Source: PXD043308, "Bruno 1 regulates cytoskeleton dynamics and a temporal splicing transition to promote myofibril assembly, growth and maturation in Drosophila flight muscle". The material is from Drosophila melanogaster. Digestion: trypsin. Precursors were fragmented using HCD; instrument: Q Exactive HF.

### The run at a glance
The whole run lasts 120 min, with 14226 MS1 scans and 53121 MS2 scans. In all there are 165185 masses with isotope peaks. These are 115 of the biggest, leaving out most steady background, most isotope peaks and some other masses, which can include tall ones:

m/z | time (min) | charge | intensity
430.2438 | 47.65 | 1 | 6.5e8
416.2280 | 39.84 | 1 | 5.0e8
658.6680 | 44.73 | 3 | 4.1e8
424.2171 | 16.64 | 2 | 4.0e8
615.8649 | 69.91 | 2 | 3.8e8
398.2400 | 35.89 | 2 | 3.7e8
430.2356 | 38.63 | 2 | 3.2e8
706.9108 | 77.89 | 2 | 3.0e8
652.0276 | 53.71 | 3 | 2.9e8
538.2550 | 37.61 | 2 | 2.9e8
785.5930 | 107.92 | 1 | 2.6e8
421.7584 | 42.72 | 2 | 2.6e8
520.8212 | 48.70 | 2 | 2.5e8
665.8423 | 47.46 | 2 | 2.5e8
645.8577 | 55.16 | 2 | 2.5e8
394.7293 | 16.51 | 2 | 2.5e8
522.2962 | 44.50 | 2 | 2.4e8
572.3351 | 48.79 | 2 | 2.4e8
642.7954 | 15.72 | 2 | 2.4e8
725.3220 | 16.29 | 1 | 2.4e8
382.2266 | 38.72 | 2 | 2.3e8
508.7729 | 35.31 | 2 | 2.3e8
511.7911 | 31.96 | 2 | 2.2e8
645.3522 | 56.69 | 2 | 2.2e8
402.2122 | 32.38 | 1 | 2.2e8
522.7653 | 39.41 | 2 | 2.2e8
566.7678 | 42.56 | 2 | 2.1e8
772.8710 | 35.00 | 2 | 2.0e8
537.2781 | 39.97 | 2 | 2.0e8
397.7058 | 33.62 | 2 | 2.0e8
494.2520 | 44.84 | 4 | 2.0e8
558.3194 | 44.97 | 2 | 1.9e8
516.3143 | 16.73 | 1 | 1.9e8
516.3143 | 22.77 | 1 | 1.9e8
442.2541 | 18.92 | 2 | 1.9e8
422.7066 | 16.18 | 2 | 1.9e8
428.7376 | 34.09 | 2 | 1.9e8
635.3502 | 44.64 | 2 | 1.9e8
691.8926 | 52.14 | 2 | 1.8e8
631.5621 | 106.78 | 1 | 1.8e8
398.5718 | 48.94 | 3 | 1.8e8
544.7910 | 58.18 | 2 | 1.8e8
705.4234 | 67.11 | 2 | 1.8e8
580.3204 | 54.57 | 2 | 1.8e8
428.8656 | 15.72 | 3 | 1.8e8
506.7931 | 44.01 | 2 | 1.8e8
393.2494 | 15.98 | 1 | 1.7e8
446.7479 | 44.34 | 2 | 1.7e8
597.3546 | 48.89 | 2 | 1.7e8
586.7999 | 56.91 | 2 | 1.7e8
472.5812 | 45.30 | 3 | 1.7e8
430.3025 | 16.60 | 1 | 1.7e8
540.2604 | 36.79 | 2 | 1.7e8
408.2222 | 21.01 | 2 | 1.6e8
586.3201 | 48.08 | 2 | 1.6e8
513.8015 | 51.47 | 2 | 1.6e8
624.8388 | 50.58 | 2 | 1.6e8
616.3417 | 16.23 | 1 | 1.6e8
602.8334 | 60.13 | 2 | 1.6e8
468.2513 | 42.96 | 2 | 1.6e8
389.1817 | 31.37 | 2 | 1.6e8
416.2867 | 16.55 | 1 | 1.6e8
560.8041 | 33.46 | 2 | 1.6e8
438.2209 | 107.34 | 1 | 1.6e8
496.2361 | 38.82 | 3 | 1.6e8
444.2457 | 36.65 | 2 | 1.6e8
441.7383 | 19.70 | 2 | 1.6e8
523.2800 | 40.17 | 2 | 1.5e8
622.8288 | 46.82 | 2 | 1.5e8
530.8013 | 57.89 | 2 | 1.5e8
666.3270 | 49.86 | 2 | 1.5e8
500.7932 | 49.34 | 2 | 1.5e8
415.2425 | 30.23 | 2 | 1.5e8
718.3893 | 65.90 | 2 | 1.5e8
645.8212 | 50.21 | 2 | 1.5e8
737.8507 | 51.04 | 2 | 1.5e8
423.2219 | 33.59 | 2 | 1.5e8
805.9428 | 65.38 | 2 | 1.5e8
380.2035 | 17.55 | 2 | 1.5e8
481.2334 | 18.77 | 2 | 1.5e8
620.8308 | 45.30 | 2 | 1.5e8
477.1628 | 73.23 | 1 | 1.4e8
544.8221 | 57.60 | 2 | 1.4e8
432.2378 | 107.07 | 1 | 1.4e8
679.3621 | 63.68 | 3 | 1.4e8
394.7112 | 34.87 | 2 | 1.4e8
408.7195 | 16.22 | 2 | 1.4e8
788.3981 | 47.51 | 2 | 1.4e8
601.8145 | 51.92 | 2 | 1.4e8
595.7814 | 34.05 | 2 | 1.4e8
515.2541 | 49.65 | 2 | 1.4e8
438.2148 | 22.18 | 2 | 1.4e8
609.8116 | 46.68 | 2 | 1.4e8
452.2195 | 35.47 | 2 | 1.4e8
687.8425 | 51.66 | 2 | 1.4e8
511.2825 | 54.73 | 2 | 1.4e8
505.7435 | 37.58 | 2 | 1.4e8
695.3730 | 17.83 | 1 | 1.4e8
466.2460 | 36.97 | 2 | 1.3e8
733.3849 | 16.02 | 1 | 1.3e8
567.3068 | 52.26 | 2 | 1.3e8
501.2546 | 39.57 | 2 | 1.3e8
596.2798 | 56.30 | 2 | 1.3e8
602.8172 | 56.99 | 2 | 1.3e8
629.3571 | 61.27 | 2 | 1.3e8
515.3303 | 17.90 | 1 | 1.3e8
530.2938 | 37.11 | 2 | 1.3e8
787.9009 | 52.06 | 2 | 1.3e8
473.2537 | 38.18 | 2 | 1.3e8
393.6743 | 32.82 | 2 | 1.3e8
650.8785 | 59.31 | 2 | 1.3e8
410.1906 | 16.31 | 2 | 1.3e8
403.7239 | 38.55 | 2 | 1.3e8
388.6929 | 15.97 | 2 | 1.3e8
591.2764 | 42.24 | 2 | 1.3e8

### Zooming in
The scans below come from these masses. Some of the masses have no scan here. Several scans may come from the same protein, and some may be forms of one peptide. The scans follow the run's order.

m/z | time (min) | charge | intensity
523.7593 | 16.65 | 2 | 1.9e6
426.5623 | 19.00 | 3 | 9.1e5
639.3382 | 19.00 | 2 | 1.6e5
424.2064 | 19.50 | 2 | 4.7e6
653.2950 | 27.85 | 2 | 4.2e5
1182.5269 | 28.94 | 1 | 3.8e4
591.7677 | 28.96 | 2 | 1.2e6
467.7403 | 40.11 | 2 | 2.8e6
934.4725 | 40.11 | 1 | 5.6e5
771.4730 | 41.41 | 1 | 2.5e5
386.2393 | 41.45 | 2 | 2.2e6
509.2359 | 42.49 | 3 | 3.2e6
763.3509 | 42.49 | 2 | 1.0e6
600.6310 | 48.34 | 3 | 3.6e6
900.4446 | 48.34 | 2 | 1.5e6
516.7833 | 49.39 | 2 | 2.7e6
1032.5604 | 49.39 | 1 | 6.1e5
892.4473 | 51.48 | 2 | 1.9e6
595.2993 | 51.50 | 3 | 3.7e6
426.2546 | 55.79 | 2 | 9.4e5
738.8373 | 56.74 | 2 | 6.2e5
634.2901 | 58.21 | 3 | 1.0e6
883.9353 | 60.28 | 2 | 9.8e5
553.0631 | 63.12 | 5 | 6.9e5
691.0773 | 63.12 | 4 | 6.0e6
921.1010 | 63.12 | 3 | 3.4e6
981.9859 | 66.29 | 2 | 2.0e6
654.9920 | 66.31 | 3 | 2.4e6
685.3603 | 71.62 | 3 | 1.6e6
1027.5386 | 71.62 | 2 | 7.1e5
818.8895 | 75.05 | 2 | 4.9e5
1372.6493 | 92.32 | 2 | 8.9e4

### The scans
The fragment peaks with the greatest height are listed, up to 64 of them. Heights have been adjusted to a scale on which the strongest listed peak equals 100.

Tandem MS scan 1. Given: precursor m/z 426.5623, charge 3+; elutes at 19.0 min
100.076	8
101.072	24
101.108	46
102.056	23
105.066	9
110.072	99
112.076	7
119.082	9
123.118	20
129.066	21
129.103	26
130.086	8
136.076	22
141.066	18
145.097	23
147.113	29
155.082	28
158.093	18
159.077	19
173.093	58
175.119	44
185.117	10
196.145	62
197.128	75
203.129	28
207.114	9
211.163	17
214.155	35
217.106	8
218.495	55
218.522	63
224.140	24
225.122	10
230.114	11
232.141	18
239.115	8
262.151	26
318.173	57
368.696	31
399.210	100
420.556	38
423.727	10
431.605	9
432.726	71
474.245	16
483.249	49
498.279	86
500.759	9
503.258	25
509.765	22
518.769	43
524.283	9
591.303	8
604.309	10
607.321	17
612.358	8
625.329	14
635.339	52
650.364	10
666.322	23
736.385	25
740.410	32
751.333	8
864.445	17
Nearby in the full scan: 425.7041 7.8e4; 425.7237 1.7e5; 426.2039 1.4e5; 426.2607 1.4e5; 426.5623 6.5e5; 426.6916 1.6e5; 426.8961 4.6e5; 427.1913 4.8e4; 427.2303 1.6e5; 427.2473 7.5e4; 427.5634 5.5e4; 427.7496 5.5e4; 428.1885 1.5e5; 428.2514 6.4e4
Top hit: QLATGATHVHSR 99%
From: Ferritin light chain (Fer2LCH, Q9VA83)
Fragment matches:
a1: 101.072
immonium H: 110.072
internal GA: 129.066
internal TG-H2O: 141.066
internal AT-CO: 145.097
internal AT-H2O: 155.082
y1-NH3: 158.093
internal TG: 159.077
internal AT: 173.093
y1: 175.119
a2: 214.155
b2-H2O: 224.140
b2-NH3: 225.122
internal ATG: 230.114
internal TH: 239.115
y2: 262.151
y5²⁺: 318.173
y6²⁺: 368.696
y3: 399.210
precursor-H2O³⁺: 420.556
y8²⁺: 432.726
y9-H2O²⁺: 474.245
y9²⁺: 483.249
y4: 498.279
y10-H2O²⁺: 509.765
y10²⁺: 518.769
b6-H2O: 524.283
b7-H2O: 625.329
y5: 635.339
y6: 736.385
y8: 864.445

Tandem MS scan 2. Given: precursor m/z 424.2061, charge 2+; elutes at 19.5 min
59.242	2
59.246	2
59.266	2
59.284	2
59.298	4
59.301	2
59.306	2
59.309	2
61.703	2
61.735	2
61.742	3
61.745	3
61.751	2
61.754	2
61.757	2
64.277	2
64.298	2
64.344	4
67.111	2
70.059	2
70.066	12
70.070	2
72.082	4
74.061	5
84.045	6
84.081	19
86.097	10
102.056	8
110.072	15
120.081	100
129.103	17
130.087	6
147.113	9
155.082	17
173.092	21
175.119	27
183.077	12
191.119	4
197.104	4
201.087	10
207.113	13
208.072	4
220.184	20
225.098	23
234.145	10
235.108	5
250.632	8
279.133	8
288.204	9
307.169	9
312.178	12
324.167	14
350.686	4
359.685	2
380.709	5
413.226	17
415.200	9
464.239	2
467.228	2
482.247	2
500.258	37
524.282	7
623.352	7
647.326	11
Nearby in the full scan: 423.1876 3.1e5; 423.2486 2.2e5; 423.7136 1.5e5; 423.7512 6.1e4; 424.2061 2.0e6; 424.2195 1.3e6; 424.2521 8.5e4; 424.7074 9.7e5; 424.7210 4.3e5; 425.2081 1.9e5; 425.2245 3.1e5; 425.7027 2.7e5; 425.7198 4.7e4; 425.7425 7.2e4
Top hit: EAFSTHR 99%
From: Reticulocalbin-3 (scf, Q9W0H8)
Fragment matches:
immonium T: 74.061
immonium E-H2O: 84.045
a1: 102.056
immonium H: 110.072
immonium F: 120.081
a2: 173.092
y1: 175.119
b2-H2O: 183.077
b2: 201.087
internal FS-CO: 207.113
internal FS: 235.108
y4²⁺: 250.632
y2: 312.178
y5²⁺: 324.167
y6²⁺: 359.685
y3: 413.226
precursor-H2O²⁺: 415.200
y4-H2O: 482.247
y4: 500.258
y5: 647.326

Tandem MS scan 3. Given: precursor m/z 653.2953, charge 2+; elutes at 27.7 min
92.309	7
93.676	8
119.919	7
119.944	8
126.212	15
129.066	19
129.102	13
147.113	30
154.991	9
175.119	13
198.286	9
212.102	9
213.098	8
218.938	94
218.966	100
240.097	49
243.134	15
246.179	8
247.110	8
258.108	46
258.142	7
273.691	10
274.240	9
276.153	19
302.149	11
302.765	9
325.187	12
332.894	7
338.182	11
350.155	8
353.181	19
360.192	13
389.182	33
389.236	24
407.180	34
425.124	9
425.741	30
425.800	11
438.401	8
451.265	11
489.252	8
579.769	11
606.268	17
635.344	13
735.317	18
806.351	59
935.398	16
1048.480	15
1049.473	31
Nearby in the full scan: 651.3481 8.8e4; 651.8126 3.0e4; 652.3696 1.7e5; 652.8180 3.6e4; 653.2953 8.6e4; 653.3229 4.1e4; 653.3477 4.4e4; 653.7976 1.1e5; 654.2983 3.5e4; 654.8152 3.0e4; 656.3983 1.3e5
Top hit: unidentified

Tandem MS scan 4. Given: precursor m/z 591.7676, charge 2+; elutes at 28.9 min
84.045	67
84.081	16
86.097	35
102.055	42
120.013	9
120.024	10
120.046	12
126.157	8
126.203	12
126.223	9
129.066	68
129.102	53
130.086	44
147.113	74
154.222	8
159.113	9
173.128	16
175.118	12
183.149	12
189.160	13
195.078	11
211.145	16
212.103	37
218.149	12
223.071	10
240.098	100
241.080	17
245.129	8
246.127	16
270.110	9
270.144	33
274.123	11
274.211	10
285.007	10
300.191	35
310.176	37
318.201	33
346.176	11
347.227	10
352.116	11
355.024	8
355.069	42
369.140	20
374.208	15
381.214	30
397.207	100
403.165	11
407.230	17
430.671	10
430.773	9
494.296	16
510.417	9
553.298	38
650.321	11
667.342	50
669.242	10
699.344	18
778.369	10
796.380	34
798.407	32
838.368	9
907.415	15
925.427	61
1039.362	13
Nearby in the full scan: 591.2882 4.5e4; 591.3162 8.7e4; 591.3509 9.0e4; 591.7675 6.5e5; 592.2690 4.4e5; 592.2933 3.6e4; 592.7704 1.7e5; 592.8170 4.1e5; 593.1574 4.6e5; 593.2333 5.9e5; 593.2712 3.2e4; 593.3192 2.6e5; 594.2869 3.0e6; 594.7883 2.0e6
Top hit: EQEENGVSYK 99%
From: Reticulocalbin-3 (scf, Q9W0H8)
Fragment matches:
immonium E-H2O: 84.045
immonium K-NH3: 84.081
a1: 102.055
y1-H2O: 129.102
y1-NH3: 130.086
y1: 147.113
b2-H2O: 240.098
b2-NH3: 241.080
y2: 310.176
b3-H2O: 369.140
y3: 397.207
y5: 553.298
y6-NH3: 650.321
y6: 667.342
b6-H2O: 669.242
y7-H2O: 778.369
y7: 796.380
y8-H2O: 907.415
y8: 925.427

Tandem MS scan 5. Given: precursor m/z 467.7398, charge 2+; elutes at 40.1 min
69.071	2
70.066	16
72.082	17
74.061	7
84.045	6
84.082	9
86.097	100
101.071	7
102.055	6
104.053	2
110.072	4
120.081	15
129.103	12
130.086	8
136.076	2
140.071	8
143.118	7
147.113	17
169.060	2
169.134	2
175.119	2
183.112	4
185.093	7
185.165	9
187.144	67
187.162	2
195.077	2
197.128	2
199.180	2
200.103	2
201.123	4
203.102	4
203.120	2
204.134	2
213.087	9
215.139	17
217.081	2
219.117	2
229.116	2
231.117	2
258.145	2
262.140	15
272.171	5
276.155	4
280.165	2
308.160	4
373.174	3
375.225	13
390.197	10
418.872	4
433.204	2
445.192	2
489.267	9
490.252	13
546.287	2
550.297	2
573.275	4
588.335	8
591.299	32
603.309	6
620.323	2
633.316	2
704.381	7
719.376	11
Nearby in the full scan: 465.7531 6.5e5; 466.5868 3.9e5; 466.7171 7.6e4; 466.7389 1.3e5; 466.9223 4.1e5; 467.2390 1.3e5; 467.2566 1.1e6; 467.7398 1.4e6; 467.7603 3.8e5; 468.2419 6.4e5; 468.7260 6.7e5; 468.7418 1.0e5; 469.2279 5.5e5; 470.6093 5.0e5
Top hit: ETITDLDK 99%
From: Reticulocalbin-3 (scf, Q9W0H8)
Fragment matches:
immonium T: 74.061
immonium E-H2O: 84.045
immonium K-NH3: 84.082
immonium L/I: 86.097
a1: 102.055
y1-H2O: 129.103
y1-NH3: 130.086
y1: 147.113
internal TI-CO: 187.144
internal TI-H2O: 197.128
a2: 203.102
b2-H2O: 213.087
internal TI: 215.139
internal TD: 217.081
y2: 262.140
y3: 375.225
internal TDLD: 445.192
y4: 490.252
y5: 591.299
y6: 704.381

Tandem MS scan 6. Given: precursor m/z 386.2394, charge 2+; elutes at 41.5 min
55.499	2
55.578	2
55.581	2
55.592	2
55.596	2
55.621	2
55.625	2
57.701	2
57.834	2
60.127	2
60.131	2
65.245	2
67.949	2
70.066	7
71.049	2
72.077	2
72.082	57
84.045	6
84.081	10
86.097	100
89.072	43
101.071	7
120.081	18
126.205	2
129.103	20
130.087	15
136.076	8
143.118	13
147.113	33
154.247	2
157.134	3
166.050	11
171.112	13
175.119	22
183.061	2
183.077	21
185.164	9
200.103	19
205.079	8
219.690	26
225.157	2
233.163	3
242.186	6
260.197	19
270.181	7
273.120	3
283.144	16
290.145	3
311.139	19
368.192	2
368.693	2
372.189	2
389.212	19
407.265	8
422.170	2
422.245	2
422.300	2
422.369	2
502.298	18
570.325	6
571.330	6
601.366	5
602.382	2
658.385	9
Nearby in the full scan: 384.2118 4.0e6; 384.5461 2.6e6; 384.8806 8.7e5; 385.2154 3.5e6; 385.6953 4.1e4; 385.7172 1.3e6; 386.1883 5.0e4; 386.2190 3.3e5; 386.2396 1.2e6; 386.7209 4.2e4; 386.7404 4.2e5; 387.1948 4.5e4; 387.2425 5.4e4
Top hit: LGVIVDR 99%
From: Reticulocalbin-3 (scf, Q9W0H8)
Fragment matches:
immonium V: 72.082
immonium L/I: 86.097
a2: 143.118
b2: 171.112
y1: 175.119
a3: 242.186
b3: 270.181
y2-NH3: 273.120
y2: 290.145
y3-NH3: 372.189
y3: 389.212
y4: 502.298
y5: 601.366
y6: 658.385

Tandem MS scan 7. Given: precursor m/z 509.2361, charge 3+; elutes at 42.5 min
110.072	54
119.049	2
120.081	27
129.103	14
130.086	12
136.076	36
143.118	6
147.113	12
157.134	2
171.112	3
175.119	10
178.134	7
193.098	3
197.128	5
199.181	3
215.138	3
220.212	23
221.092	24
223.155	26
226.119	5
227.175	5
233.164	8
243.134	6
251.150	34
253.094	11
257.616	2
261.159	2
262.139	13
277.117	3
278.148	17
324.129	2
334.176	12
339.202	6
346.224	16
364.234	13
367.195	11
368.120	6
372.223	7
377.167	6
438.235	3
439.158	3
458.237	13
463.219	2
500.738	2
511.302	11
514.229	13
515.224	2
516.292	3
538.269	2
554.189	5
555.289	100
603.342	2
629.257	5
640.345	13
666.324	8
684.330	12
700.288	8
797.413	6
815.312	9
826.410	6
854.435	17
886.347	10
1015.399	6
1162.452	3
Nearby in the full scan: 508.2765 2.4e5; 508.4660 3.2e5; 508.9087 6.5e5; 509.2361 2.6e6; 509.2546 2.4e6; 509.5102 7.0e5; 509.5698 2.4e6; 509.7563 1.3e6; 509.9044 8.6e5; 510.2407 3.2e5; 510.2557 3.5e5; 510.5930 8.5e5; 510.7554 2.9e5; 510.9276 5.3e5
Top hit: HLLFEADADHDDK 99%
From: Reticulocalbin-3 (scf, Q9W0H8)
Fragment matches:
immonium H: 110.072
immonium F: 120.081
y1-H2O: 129.103
y1-NH3: 130.086
y1: 147.113
internal LL-CO: 199.181
a2: 223.155
internal LL: 227.175
internal LF-CO: 233.164
b2: 251.150
internal DH: 253.094
y4²⁺: 257.616
internal LF: 261.159
y2: 262.139
internal FE: 277.117
internal ADH: 324.129
b3-H2O: 346.224
b3: 364.234
internal DHD: 368.120
y3: 377.167
internal DADH: 439.158
b4: 511.302
y4: 514.229
y5: 629.257
b5: 640.345
y6: 700.288
y7: 815.312
b7: 826.410
y8: 886.347
y9: 1015.399
y10: 1162.452
Further peaks fit a co-eluting peptide: YGLEPPGER (2+, m/z 509.25): y1 175.119, b2 221.092, b3 334.176, y4 458.237, b4 463.219, y5 555.289, y6 684.330, y7 797.413, y8 854.435

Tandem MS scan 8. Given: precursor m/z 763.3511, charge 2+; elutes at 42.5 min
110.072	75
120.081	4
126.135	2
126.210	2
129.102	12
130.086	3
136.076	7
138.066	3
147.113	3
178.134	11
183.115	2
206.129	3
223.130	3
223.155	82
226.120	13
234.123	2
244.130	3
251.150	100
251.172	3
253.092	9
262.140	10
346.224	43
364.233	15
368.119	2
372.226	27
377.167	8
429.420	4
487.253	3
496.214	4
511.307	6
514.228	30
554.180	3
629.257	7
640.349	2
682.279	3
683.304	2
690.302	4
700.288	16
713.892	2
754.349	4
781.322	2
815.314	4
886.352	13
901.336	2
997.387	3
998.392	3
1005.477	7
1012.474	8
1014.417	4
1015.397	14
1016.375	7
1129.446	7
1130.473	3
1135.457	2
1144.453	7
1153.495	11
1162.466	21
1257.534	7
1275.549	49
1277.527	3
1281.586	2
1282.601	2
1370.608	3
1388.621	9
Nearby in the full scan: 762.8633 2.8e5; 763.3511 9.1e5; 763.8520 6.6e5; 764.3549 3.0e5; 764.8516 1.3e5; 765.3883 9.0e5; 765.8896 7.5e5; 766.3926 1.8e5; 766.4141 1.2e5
Same neutral mass as scan 7, at another charge and at about the same time. Recurring here: scan 7's y3, y4, y5, y6, y7, y8, y9 and y10.
Top hit: HLLFEADADHDDK 99%
From: Reticulocalbin-3 (scf, Q9W0H8)
Fragment matches:
immonium H: 110.072
immonium F: 120.081
y1-H2O: 129.102
y1-NH3: 130.086
y1: 147.113
a2: 223.155
y2-H2O: 244.130
b2: 251.150
internal DH: 253.092
y2: 262.140
b3-H2O: 346.224
b3: 364.233
internal DHD: 368.119
y3: 377.167
y4-H2O: 496.214
b4: 511.307
y4: 514.228
y5: 629.257
b5: 640.349
y6-H2O: 682.279
b12²⁺: 690.302
y6: 700.288
precursor-H2O²⁺: 754.349
y7: 815.314
y8: 886.352
y9-H2O: 997.387
y9-H2O isotope: 998.392
b9: 1012.474
y9: 1015.397
y10-H2O: 1144.453
y10: 1162.466
y11-H2O: 1257.534
y11: 1275.549
y12-H2O: 1370.608
y12: 1388.621

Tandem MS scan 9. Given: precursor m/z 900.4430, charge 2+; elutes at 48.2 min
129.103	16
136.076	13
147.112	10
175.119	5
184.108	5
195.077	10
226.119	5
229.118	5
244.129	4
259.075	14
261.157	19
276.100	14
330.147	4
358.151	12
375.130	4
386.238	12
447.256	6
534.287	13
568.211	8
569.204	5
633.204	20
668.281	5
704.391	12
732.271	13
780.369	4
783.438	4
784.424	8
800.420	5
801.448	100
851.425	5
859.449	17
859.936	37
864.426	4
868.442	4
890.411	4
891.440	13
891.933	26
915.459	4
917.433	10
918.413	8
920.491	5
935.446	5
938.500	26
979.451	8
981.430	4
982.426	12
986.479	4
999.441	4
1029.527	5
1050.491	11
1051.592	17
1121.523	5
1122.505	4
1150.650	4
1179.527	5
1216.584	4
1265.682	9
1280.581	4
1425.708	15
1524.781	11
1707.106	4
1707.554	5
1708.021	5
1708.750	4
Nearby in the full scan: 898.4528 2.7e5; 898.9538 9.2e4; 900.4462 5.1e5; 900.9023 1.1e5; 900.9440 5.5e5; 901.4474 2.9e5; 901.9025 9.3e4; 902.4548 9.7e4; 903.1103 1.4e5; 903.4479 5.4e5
Top hit: QM[Oxidation]VC[Carbamidomethyl]DVLHPGLSSVNK 99%
From: 40S ribosomal protein S24 (RpS24, Q9W229)
Fragment matches:
y1-H2O: 129.103
y1: 147.112
y2-NH3: 244.129
b2-NH3: 259.075
y2: 261.157
b2: 276.100
internal VC[Carbamidomethyl]D: 375.130
y4: 447.256
y5: 534.287
b5-NH3: 633.204
y7: 704.391
b6-NH3: 732.271
y8-H2O: 783.438
y8-NH3: 784.424
y8: 801.448
precursor-CH4SO²⁺: 868.442
precursor-H2O²⁺: 891.440
precursor-NH3²⁺: 891.933
y9-H2O: 920.491
y9: 938.500
b8-H2O: 981.430
b8-NH3: 982.426
b8: 999.441
y10: 1051.592
y11: 1150.650
y12: 1265.682
y13: 1425.708
y14: 1524.781

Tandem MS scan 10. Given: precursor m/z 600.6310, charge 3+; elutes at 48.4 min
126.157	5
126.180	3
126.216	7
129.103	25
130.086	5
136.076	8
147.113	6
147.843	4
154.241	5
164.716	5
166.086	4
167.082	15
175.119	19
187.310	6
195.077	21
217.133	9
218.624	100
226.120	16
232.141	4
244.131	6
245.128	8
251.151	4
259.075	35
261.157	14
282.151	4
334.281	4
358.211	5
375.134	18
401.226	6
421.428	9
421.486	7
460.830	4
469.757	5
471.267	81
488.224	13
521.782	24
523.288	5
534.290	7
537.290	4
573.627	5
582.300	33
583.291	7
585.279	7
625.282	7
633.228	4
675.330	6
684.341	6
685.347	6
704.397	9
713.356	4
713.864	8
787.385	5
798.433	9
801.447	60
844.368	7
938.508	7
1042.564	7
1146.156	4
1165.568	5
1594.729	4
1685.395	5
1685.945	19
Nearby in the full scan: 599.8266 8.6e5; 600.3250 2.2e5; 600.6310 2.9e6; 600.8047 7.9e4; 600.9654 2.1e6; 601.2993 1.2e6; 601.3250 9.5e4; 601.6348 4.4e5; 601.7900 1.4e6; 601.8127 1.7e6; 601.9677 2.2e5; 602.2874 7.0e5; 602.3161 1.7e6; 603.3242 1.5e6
Same neutral mass as scan 9, at another charge and at about the same time. Shared peaks include that scan's y1, y2, y5, y7, y8 and y9.
Top hit: QM[Oxidation]VC[Carbamidomethyl]DVLHPGLSSVNK 90%
From: 40S ribosomal protein S24 (RpS24, Q9W229)
Fragment matches:
y1-H2O: 129.103
y1-NH3: 130.086
y1: 147.113
y2-NH3: 244.131
b2-NH3: 259.075
y2: 261.157
internal VC[Carbamidomethyl]D: 375.134
y8²⁺: 401.226
y9²⁺: 469.757
y5: 534.290
b11-NH3²⁺: 625.282
y7: 704.397
y13²⁺: 713.356
y13²⁺ isotope: 713.864
y8: 801.447
b7-H2O: 844.368
y9: 938.508

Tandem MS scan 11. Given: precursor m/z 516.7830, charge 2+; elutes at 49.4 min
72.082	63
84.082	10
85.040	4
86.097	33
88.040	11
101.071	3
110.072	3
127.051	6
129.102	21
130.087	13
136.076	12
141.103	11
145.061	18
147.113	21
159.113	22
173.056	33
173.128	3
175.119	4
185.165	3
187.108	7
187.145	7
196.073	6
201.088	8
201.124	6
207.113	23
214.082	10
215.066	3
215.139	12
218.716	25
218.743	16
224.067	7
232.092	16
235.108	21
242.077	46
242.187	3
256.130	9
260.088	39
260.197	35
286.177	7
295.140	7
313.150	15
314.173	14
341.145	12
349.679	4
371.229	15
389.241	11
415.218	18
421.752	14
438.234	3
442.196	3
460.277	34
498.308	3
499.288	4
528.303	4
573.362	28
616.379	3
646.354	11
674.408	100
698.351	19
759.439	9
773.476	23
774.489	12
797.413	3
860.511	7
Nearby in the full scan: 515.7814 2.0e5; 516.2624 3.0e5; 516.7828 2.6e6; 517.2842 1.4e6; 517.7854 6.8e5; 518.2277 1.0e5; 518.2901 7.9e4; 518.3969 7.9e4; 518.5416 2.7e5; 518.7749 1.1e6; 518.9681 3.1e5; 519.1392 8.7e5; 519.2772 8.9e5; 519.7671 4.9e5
Top hit: DGSVTLAELK 99%
From: Reticulocalbin-3 (scf, Q9W0H8)
Fragment matches:
immonium V: 72.082
immonium K-NH3: 84.082
immonium L/I: 86.097
a1: 88.040
y1-H2O: 129.102
y1-NH3: 130.087
a2: 145.061
y1: 147.113
internal SV-CO: 159.113
b2: 173.056
internal VT-CO: 173.128
internal SV: 187.108
internal TL-CO: 187.145
internal AE: 201.088
internal VT: 201.124
internal TL: 215.139
a3: 232.092
b3-H2O: 242.077
y2-H2O: 242.187
b3: 260.088
y2: 260.197
internal TLA: 286.177
internal LAE: 314.173
b4-H2O: 341.145
y3-H2O: 371.229
y3: 389.241
internal TLAE: 415.218
y8-H2O²⁺: 421.752
b5-H2O: 442.196
y4: 460.277
y5: 573.362
y6: 674.408
y7: 773.476
y8: 860.511

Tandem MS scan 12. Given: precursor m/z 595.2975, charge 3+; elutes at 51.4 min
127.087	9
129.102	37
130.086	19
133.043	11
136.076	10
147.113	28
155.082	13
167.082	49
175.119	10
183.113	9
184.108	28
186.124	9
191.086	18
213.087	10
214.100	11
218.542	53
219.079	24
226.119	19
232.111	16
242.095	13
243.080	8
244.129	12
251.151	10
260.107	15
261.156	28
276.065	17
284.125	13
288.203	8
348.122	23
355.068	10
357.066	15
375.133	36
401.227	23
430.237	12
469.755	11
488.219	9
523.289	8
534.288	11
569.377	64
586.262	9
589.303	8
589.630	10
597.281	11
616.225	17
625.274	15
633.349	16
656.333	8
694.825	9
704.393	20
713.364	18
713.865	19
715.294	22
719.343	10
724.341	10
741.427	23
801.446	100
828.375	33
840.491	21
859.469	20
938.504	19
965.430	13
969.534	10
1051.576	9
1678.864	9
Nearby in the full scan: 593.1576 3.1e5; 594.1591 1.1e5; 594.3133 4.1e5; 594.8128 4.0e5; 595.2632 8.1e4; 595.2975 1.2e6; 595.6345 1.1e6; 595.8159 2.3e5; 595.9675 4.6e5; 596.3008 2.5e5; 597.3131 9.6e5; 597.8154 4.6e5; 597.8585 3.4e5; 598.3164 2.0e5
Compared with scan 10, the neutral mass is about 16.00 Da lighter. Shared peaks include scan 10's y2, y5, y7, y8, y8²⁺, y9, y9²⁺ and y13²⁺.
Top hit: QMVC[Carbamidomethyl]DVLHPGLSSVNK 99%
From: 40S ribosomal protein S24 (RpS24, Q9W229)
Fragment matches:
internal PG-CO: 127.087
y1-H2O: 129.102
y1-NH3: 130.086
immonium C(cam): 133.043
y1: 147.113
internal PG: 155.082
a2: 232.111
b2-H2O: 242.095
b2-NH3: 243.080
y2-NH3: 244.129
internal LH: 251.151
b2: 260.107
y2: 261.156
internal C[Carbamidomethyl]D: 276.065
internal VC[Carbamidomethyl]D: 375.133
y8²⁺: 401.227
y9²⁺: 469.755
internal C[Carbamidomethyl]DVL: 488.219
y5: 534.288
precursor-NH3³⁺: 589.630
b5-H2O: 616.225
y12²⁺: 633.349
y7: 704.393
y13²⁺: 713.364
y13²⁺ isotope: 713.865
b6-H2O: 715.294
y8: 801.446
b7-H2O: 828.375
y9: 938.504
b8-H2O: 965.430

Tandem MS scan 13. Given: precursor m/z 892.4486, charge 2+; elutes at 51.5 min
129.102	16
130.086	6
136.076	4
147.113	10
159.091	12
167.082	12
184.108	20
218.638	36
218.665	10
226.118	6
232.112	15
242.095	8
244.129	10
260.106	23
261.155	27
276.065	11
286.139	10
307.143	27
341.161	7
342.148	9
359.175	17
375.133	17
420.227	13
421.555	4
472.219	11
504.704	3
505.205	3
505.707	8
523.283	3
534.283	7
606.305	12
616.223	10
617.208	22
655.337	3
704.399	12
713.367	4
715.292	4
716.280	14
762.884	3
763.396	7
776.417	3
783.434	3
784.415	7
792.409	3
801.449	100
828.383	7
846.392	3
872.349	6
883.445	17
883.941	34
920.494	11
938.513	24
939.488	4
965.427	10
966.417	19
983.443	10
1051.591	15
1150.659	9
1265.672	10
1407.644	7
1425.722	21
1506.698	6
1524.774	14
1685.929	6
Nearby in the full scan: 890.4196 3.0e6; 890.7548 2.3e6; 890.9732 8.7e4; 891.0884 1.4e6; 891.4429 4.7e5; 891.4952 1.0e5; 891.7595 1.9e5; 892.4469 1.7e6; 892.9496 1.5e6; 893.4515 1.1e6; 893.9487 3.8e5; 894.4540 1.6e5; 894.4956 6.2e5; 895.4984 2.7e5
Same neutral mass as scan 12, at another charge and at about the same time. The peaks in common include that scan's b2, y1, y2, y5, y7, y8, y9 and y13²⁺.
Top hit: QMVC[Carbamidomethyl]DVLHPGLSSVNK 99%
From: 40S ribosomal protein S24 (RpS24, Q9W229)
Fragment matches:
y1-H2O: 129.102
y1-NH3: 130.086
y1: 147.113
a2: 232.112
b2-H2O: 242.095
y2-NH3: 244.129
b2: 260.106
y2: 261.155
internal C[Carbamidomethyl]D: 276.065
b3-H2O: 341.161
b3-NH3: 342.148
b3: 359.175
internal VC[Carbamidomethyl]D: 375.133
y5: 534.283
b5-H2O: 616.223
b5-NH3: 617.208
y7: 704.399
y13²⁺: 713.367
b6-H2O: 715.292
b6-NH3: 716.280
y14²⁺: 762.884
y8-H2O: 783.434
y8-NH3: 784.415
y8: 801.449
b7-H2O: 828.383
b7: 846.392
precursor-H2O²⁺: 883.445
precursor-NH3²⁺: 883.941
y9-H2O: 920.494
y9: 938.513
b8-H2O: 965.427
b8-NH3: 966.417
b8: 983.443
y10: 1051.591
y11: 1150.659
y12: 1265.672
b13-NH3: 1407.644
y13: 1425.722
b14-NH3: 1506.698
y14: 1524.774

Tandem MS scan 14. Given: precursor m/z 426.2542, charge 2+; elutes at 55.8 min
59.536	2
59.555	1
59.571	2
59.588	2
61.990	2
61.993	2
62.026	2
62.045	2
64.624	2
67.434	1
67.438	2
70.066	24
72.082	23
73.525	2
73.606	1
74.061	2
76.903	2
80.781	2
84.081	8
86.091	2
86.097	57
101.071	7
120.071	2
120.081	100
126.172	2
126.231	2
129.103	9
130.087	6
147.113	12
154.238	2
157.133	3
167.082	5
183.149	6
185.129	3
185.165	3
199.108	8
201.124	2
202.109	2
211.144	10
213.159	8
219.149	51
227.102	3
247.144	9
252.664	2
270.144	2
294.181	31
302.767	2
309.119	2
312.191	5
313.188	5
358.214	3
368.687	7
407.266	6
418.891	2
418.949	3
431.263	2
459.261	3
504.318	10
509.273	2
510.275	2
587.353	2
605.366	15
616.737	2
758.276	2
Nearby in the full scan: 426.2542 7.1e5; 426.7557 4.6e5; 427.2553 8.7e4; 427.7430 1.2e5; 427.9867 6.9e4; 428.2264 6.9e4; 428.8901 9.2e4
Top hit: FVTPLFK 99%
From: FI01821p (Dmel\CG10621, Q9VJ32)
Fragment matches:
immonium P: 70.066
immonium V: 72.082
immonium T: 74.061
immonium K-NH3: 84.081
immonium L/I: 86.097
immonium F: 120.081
y1-H2O: 129.103
y1-NH3: 130.087
y1: 147.113
internal PL-CO: 183.149
internal TP: 199.108
internal VT: 201.124
internal PL: 211.144
a2: 219.149
b2: 247.144
y4²⁺: 252.664
y2: 294.181
internal TPL: 312.191
internal PLF: 358.214
y3: 407.266
internal TPLF: 459.261
y4: 504.318
y5-H2O: 587.353
y5: 605.366

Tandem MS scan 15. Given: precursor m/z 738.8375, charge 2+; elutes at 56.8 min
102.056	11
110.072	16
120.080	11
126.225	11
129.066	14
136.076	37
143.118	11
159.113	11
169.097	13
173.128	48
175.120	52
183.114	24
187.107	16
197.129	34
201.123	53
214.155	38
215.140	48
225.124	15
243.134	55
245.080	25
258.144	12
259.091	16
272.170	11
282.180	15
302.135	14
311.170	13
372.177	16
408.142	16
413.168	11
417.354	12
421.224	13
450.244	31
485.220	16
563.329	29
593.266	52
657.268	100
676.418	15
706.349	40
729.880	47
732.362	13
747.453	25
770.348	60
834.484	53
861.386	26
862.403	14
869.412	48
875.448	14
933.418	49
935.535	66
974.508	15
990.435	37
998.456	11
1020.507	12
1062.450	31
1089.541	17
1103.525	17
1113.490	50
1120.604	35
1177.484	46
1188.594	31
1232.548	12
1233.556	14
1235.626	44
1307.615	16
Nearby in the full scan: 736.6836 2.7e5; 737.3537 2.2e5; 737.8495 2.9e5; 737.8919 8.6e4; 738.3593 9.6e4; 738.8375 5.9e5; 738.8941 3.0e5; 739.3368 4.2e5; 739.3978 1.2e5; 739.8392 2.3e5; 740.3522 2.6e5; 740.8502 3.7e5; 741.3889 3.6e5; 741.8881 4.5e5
Top hit: ISVDEYIGDM[Oxidation]YR 99%
From: Reticulocalbin-3 (scf, Q9W0H8)
Fragment matches:
immonium E: 102.056
immonium Y: 136.076
a2: 173.128
y1: 175.120
b2-H2O: 183.114
b2: 201.123
b3-H2O: 282.180
internal SVD: 302.135
internal DEY: 408.142
y3: 485.220
y5-CH4SO: 593.266
y5: 657.268
y6-CH4SO: 706.349
y6: 770.348
y7-CH4SO: 869.412
y7: 933.418
y8-CH4SO: 998.456
y8: 1062.450
y9-CH4SO: 1113.490
y9: 1177.484

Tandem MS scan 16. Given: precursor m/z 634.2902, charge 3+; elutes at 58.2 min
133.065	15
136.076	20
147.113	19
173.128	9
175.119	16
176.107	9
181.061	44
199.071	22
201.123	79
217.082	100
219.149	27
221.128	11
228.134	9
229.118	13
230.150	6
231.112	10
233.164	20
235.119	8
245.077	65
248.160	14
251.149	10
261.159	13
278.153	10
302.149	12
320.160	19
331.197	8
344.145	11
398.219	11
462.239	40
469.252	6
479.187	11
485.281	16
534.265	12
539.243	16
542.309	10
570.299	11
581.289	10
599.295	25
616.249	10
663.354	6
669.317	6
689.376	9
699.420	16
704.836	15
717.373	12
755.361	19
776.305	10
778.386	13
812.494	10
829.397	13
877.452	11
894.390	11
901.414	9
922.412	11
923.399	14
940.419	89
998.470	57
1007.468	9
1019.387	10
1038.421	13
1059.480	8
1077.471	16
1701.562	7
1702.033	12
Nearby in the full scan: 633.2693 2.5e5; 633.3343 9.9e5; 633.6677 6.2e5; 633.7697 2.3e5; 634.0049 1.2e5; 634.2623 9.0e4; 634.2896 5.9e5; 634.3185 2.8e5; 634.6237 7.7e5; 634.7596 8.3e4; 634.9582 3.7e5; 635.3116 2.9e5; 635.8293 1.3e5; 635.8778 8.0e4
Top hit: DEFTAFLHPEDHPSMK 99%
From: Reticulocalbin-3 (scf, Q9W0H8)
Fragment matches:
y1: 147.113
a2: 217.082
b2: 245.077
y2: 278.153
internal FTA-H2O: 302.149
internal FTA: 320.160
internal FLH: 398.219
y4: 462.239
internal AFLH: 469.252
internal HPED: 479.187
y9²⁺: 539.243
y5-H2O: 581.289
y5: 599.295
y11²⁺: 669.317
y12²⁺: 704.836
y13²⁺: 755.361
y8-H2O: 922.412
y8-NH3: 923.399
y8: 940.419
y9: 1077.471

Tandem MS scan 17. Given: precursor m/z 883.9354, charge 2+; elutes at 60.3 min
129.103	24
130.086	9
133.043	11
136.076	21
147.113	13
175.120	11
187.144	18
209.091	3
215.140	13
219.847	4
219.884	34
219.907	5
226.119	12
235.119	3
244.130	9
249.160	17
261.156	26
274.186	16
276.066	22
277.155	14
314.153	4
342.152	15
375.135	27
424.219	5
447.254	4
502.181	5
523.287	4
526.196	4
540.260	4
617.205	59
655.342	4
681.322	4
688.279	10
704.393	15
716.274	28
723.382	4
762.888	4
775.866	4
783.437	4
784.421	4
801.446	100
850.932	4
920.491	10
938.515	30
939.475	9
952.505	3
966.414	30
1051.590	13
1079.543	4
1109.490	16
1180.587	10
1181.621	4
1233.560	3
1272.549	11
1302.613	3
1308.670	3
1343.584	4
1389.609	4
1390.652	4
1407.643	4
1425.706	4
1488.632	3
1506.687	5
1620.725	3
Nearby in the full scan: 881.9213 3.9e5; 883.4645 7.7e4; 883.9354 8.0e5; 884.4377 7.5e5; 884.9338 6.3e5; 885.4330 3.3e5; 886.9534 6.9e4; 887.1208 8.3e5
Compared with scan 12, the neutral mass is about 17.01 Da lighter. Recurring here: that scan's y1, y2, y7, y8 and y9.
Top hit: [Gln->pyro-Glu]-QMVC[Carbamidomethyl]DVLHPGLSSVNK 99%
From: 40S ribosomal protein S24 (RpS24, Q9W229)
Fragment matches:
y1-H2O: 129.103
y1-NH3: 130.086
immonium C(cam): 133.043
y1: 147.113
internal HP: 235.119
y2-NH3: 244.130
y2: 261.156
internal C[Carbamidomethyl]D: 276.066
a3: 314.153
b3: 342.152
internal VC[Carbamidomethyl]D: 375.135
y4: 447.254
b4: 502.181
b5: 617.205
a6: 688.279
y7: 704.393
b6: 716.274
y14²⁺: 762.888
y8-H2O: 783.437
y8-NH3: 784.421
y8: 801.446
y9-H2O: 920.491
y9: 938.515
b8: 966.414
y10: 1051.590
b11: 1233.560
b12-H2O: 1302.613
b13-H2O: 1389.609
b13: 1407.643
y13: 1425.706
b14: 1506.687
b15: 1620.725
Further peaks fit a co-eluting peptide: YLFAYGNQEYEDVR (2+, m/z 883.90): y1 175.120, y2 274.186, b2 277.155, y5 681.322, y9 1109.490, y10 1272.549, y11 1343.584

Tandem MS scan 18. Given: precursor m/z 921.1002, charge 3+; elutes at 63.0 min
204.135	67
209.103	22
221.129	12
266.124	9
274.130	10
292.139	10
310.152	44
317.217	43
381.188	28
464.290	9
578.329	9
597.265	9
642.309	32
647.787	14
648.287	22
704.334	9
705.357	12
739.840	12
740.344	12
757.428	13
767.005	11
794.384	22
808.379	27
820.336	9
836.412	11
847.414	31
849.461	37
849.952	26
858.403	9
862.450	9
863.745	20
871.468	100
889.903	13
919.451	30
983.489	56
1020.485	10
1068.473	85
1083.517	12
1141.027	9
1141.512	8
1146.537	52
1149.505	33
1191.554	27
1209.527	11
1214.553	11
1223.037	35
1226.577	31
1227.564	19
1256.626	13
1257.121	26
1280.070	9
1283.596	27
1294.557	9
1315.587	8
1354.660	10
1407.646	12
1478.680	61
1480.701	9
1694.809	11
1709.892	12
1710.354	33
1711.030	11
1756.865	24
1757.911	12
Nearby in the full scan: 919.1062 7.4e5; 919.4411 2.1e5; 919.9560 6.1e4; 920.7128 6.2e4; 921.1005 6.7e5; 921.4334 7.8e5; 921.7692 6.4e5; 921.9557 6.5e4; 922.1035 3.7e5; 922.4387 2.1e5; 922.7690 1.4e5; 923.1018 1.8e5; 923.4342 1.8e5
Top hit: ATHATDAERDPELAHYFEENFLGK 99%
From: Ferritin light chain (Fer2LCH, Q9VA83)
Fragment matches:
y2: 204.135
internal HA: 209.103
b3-H2O: 292.139
b3: 310.152
y3: 317.217
b4: 381.188
y4: 464.290
y5: 578.329
b6: 597.265
y10²⁺: 642.309
b12²⁺: 647.787
b12²⁺ isotope: 648.287
b13²⁺: 704.334
b14²⁺: 739.840
b14²⁺ isotope: 740.344
b15²⁺: 808.379
y7: 836.412
y14²⁺: 847.414
b16²⁺: 889.903
y8: 983.489
b10: 1068.473
y9: 1146.537
b20²⁺: 1149.505
b21²⁺: 1223.037
y21²⁺: 1226.577
y10: 1283.596
b12: 1294.557
y11: 1354.660
b13: 1407.646
b14: 1478.680

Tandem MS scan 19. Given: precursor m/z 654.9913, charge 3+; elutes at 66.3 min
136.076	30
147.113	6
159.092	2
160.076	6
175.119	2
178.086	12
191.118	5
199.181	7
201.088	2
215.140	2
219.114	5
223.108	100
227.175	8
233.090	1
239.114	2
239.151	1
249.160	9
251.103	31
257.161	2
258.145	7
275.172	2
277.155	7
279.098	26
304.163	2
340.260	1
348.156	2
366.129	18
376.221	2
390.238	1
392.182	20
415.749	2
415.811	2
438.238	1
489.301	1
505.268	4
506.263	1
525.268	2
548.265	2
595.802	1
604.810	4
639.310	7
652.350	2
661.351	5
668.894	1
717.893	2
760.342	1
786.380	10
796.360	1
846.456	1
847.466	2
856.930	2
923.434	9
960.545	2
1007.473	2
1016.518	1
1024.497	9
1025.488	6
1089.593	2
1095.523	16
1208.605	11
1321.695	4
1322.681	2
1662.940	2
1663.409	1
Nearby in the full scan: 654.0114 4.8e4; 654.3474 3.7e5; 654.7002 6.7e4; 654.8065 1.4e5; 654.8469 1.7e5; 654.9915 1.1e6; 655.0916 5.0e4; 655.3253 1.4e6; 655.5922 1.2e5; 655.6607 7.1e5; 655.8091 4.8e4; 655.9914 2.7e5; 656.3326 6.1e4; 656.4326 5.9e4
Top hit: SYDYLLLATHFNSYQK 99%
From: Ferritin light chain (Fer2LCH, Q9VA83)
Fragment matches:
immonium Y: 136.076
y1: 147.113
internal LL-CO: 199.181
a2: 223.108
internal LL: 227.175
b2-H2O: 233.090
internal TH: 239.114
internal YL-CO: 249.160
b2: 251.103
y2-H2O: 257.161
y2-NH3: 258.145
y2: 275.172
internal YL: 277.155
internal YD: 279.098
internal LLL: 340.260
b3: 366.129
internal YLL: 390.238
internal DYL: 392.182
y3: 438.238
internal DYLL: 505.268
y4: 525.268
y9²⁺: 548.265
y10-H2O²⁺: 595.802
y10²⁺: 604.810
y5: 639.310
y11-H2O²⁺: 652.350
y11²⁺: 661.351
y12²⁺: 717.893
y6: 786.380
y14²⁺: 856.930
y7: 923.434
y8-NH3: 1007.473
y8: 1024.497
y9: 1095.523
y10: 1208.605
y11: 1321.695
Further peaks fit a co-eluting peptide: FAELEDLLTQK (2+, m/z 653.85): b2 219.114, b3 348.156, y3 376.221, y4 489.301, y7 846.456

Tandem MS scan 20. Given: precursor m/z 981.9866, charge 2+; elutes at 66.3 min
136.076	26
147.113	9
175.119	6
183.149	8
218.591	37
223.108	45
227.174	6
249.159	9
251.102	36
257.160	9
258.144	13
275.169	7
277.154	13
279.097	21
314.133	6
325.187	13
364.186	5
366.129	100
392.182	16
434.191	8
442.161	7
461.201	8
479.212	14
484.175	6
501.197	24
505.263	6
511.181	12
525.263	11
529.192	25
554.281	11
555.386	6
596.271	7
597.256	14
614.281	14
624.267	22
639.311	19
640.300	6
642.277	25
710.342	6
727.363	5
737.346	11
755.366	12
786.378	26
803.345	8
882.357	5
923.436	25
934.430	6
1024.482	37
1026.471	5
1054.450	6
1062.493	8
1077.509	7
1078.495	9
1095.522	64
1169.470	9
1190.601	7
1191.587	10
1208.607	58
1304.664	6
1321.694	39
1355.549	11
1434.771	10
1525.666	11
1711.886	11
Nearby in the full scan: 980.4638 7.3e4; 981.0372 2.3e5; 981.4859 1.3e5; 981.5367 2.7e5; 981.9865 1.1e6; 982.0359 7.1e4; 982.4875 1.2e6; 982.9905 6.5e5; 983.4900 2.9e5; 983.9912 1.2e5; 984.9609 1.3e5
Same neutral mass as scan 19, in a different charge state and at about the same time. Shared peaks include that scan's y4, y5, y6, y7, y8, y9, y10 and y11.
Top hit: SYDYLLLATHFNSYQK 99%
From: Ferritin light chain (Fer2LCH, Q9VA83)
Fragment matches:
immonium Y: 136.076
y1: 147.113
a2: 223.108
internal LL: 227.174
internal YL-CO: 249.159
b2: 251.102
y2-H2O: 257.160
y2-NH3: 258.144
y2: 275.169
internal YL: 277.154
internal YD: 279.097
b3: 366.129
internal DYL: 392.182
internal YDY: 442.161
a4: 501.197
internal DYLL: 505.263
b4-H2O: 511.181
y4: 525.263
b4: 529.192
a5: 614.281
b5-H2O: 624.267
y5: 639.311
b5: 642.277
a6: 727.363
b6-H2O: 737.346
b6: 755.366
y6: 786.378
y7: 923.436
y8: 1024.482
y9-H2O: 1077.509
y9-NH3: 1078.495
y9: 1095.522
y10-H2O: 1190.601
y10-NH3: 1191.587
y10: 1208.607
y11-NH3: 1304.664
y11: 1321.694
y12: 1434.771

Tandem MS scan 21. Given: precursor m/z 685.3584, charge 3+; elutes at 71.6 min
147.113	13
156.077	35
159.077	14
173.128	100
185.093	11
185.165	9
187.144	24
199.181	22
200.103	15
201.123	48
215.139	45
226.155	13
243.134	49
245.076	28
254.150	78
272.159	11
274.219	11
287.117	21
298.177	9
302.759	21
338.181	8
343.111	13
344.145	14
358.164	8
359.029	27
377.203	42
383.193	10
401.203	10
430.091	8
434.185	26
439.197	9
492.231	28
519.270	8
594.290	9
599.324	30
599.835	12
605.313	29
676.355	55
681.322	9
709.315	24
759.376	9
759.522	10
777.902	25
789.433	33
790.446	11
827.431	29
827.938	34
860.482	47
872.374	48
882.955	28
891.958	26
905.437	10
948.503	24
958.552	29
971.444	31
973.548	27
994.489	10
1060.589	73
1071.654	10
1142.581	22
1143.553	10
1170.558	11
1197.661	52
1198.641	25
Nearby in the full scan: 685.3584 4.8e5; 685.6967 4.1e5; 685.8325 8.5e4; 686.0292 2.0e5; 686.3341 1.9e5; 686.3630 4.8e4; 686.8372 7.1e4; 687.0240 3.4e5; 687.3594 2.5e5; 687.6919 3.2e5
Top hit: GTLEVDELHSLALALDTEK 99%
From: Ferritin light chain (Fer2LCH, Q9VA83)
Fragment matches:
y1: 147.113
b2: 159.077
internal SL-CO: 173.128
internal TL-CO: 187.144
internal SL: 201.123
internal TL: 215.139
internal LE: 243.134
internal DE: 245.076
b3-H2O: 254.150
b3: 272.159
internal LHS: 338.181
internal EVD: 344.145
internal DEL: 358.164
y3: 377.203
b4-H2O: 383.193
b4: 401.203
y4: 492.231
y11²⁺: 599.324
y5: 605.313
y6: 676.355
y14²⁺: 777.902
y7: 789.433
y15²⁺: 827.431
y15²⁺ isotope: 827.938
y8: 860.482
y16-H2O²⁺: 882.955
y16²⁺: 891.958
y17²⁺: 948.503
y9: 973.548
b9: 994.489
y10: 1060.589
y11: 1197.661

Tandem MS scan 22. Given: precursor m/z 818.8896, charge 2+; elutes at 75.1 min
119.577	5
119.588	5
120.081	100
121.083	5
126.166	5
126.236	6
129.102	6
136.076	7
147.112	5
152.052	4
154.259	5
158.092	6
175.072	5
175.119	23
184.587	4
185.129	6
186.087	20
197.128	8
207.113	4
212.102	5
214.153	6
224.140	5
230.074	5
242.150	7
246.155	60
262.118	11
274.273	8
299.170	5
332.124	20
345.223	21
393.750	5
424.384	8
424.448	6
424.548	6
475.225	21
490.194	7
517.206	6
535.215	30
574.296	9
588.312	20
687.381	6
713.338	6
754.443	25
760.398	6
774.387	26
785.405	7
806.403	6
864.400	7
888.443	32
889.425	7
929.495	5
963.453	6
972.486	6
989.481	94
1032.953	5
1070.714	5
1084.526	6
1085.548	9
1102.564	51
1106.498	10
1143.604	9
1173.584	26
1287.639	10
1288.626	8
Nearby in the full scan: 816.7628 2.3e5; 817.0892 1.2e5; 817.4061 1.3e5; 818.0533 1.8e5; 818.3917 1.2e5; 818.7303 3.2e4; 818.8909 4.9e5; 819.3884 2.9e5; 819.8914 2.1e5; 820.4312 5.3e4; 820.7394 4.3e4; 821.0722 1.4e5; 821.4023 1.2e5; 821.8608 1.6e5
Top hit: DSFNALTNWLNDAR 99%
From: small monomeric GTPase (Rab4-RB, B5RJE3)
Fragment matches:
immonium F: 120.081
immonium F isotope: 121.083
y1-NH3: 158.092
a2: 175.072
y1: 175.119
internal AL: 185.129
internal NA: 186.087
y2: 246.155
internal FN: 262.118
internal NAL: 299.170
b3-H2O: 332.124
y4: 475.225
b5-H2O: 517.206
b5: 535.215
y5: 588.312
y6: 774.387
y7: 888.443
y8: 989.481
y9-NH3: 1085.548
y9: 1102.564
y10: 1173.584
y11: 1287.639

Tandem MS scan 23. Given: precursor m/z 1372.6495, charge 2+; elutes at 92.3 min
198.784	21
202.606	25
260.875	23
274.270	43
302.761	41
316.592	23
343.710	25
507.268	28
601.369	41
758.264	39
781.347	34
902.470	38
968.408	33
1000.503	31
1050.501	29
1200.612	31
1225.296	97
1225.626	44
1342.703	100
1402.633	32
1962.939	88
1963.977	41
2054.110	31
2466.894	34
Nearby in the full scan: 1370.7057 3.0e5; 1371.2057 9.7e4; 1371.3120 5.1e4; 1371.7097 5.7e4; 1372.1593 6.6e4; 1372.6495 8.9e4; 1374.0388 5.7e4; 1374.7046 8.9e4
Top hit: DENTLAHGETFADAANAIWDLLAER with an M+1 precursor 60%
From: FI01821p (Dmel\CG10621, Q9VJ32), if the peptide is right
Fragment matches:
y5: 601.369
b7: 781.347
y7: 902.470
y19²⁺: 1050.501
y12: 1342.703
y18: 1962.939

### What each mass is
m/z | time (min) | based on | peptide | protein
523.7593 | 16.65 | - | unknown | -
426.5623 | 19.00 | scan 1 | QLATGATHVHSR | Fer2LCH
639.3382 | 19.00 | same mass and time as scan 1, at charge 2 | QLATGATHVHSR | Fer2LCH
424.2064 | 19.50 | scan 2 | EAFSTHR | scf
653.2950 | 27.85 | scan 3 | unknown | -
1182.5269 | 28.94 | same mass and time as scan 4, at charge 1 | EQEENGVSYK | scf
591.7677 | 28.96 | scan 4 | EQEENGVSYK | scf
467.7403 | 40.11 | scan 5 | ETITDLDK | scf
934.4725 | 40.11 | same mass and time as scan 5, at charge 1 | ETITDLDK | scf
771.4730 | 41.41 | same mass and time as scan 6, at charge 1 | LGVIVDR | scf
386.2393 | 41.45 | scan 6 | LGVIVDR | scf
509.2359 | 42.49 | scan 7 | HLLFEADADHDDK | scf
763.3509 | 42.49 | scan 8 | HLLFEADADHDDK | scf
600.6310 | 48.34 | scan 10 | QM[Oxidation]VC[Carbamidomethyl]DVLHPGLSSVNK | RpS24
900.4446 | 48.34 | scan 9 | QM[Oxidation]VC[Carbamidomethyl]DVLHPGLSSVNK | RpS24
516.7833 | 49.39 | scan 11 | DGSVTLAELK | scf
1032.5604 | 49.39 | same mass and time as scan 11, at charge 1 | DGSVTLAELK | scf
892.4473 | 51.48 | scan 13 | QMVC[Carbamidomethyl]DVLHPGLSSVNK | RpS24
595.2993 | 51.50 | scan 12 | QMVC[Carbamidomethyl]DVLHPGLSSVNK | RpS24
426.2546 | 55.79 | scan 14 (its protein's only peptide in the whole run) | FVTPLFK | FI01821p (Q9VJ32) (rests on one peptide)
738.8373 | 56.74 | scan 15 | ISVDEYIGDM[Oxidation]YR | scf
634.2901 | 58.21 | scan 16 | DEFTAFLHPEDHPSMK | scf
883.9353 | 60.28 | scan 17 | [Gln->pyro-Glu]-QMVC[Carbamidomethyl]DVLHPGLSSVNK | RpS24
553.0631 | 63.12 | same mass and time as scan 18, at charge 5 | ATHATDAERDPELAHYFEENFLGK | Fer2LCH
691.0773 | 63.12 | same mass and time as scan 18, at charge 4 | ATHATDAERDPELAHYFEENFLGK | Fer2LCH
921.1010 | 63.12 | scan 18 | ATHATDAERDPELAHYFEENFLGK | Fer2LCH
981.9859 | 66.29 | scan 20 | SYDYLLLATHFNSYQK | Fer2LCH
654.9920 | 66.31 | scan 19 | SYDYLLLATHFNSYQK | Fer2LCH
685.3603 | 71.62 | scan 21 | GTLEVDELHSLALALDTEK | Fer2LCH
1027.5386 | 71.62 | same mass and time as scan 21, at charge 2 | GTLEVDELHSLALALDTEK | Fer2LCH
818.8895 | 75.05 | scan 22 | DSFNALTNWLNDAR | Rab4-RB
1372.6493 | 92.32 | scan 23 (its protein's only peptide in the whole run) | DENTLAHGETFADAANAIWDLLAER with an M+1 precursor (uncertain) | FI01821p (Q9VJ32), if the peptide is right (rests on one peptide)

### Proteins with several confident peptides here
- Scans 1, 18, 19, 20 and 21: 4 peptides of Ferritin light chain (Fer2LCH, Q9VA83). These scans cover residues 69-84 and 135-189 of its 227 residues.
- Scans 2, 4, 5, 6, 7, 8, 11, 15 and 16: 8 peptides of Reticulocalbin-3 (scf, Q9W0H8). These scans cover residues 81-87, 93-102, 154-163, 187-202, 208-215, 221-232, 249-255 and 286-298 of its 329 residues.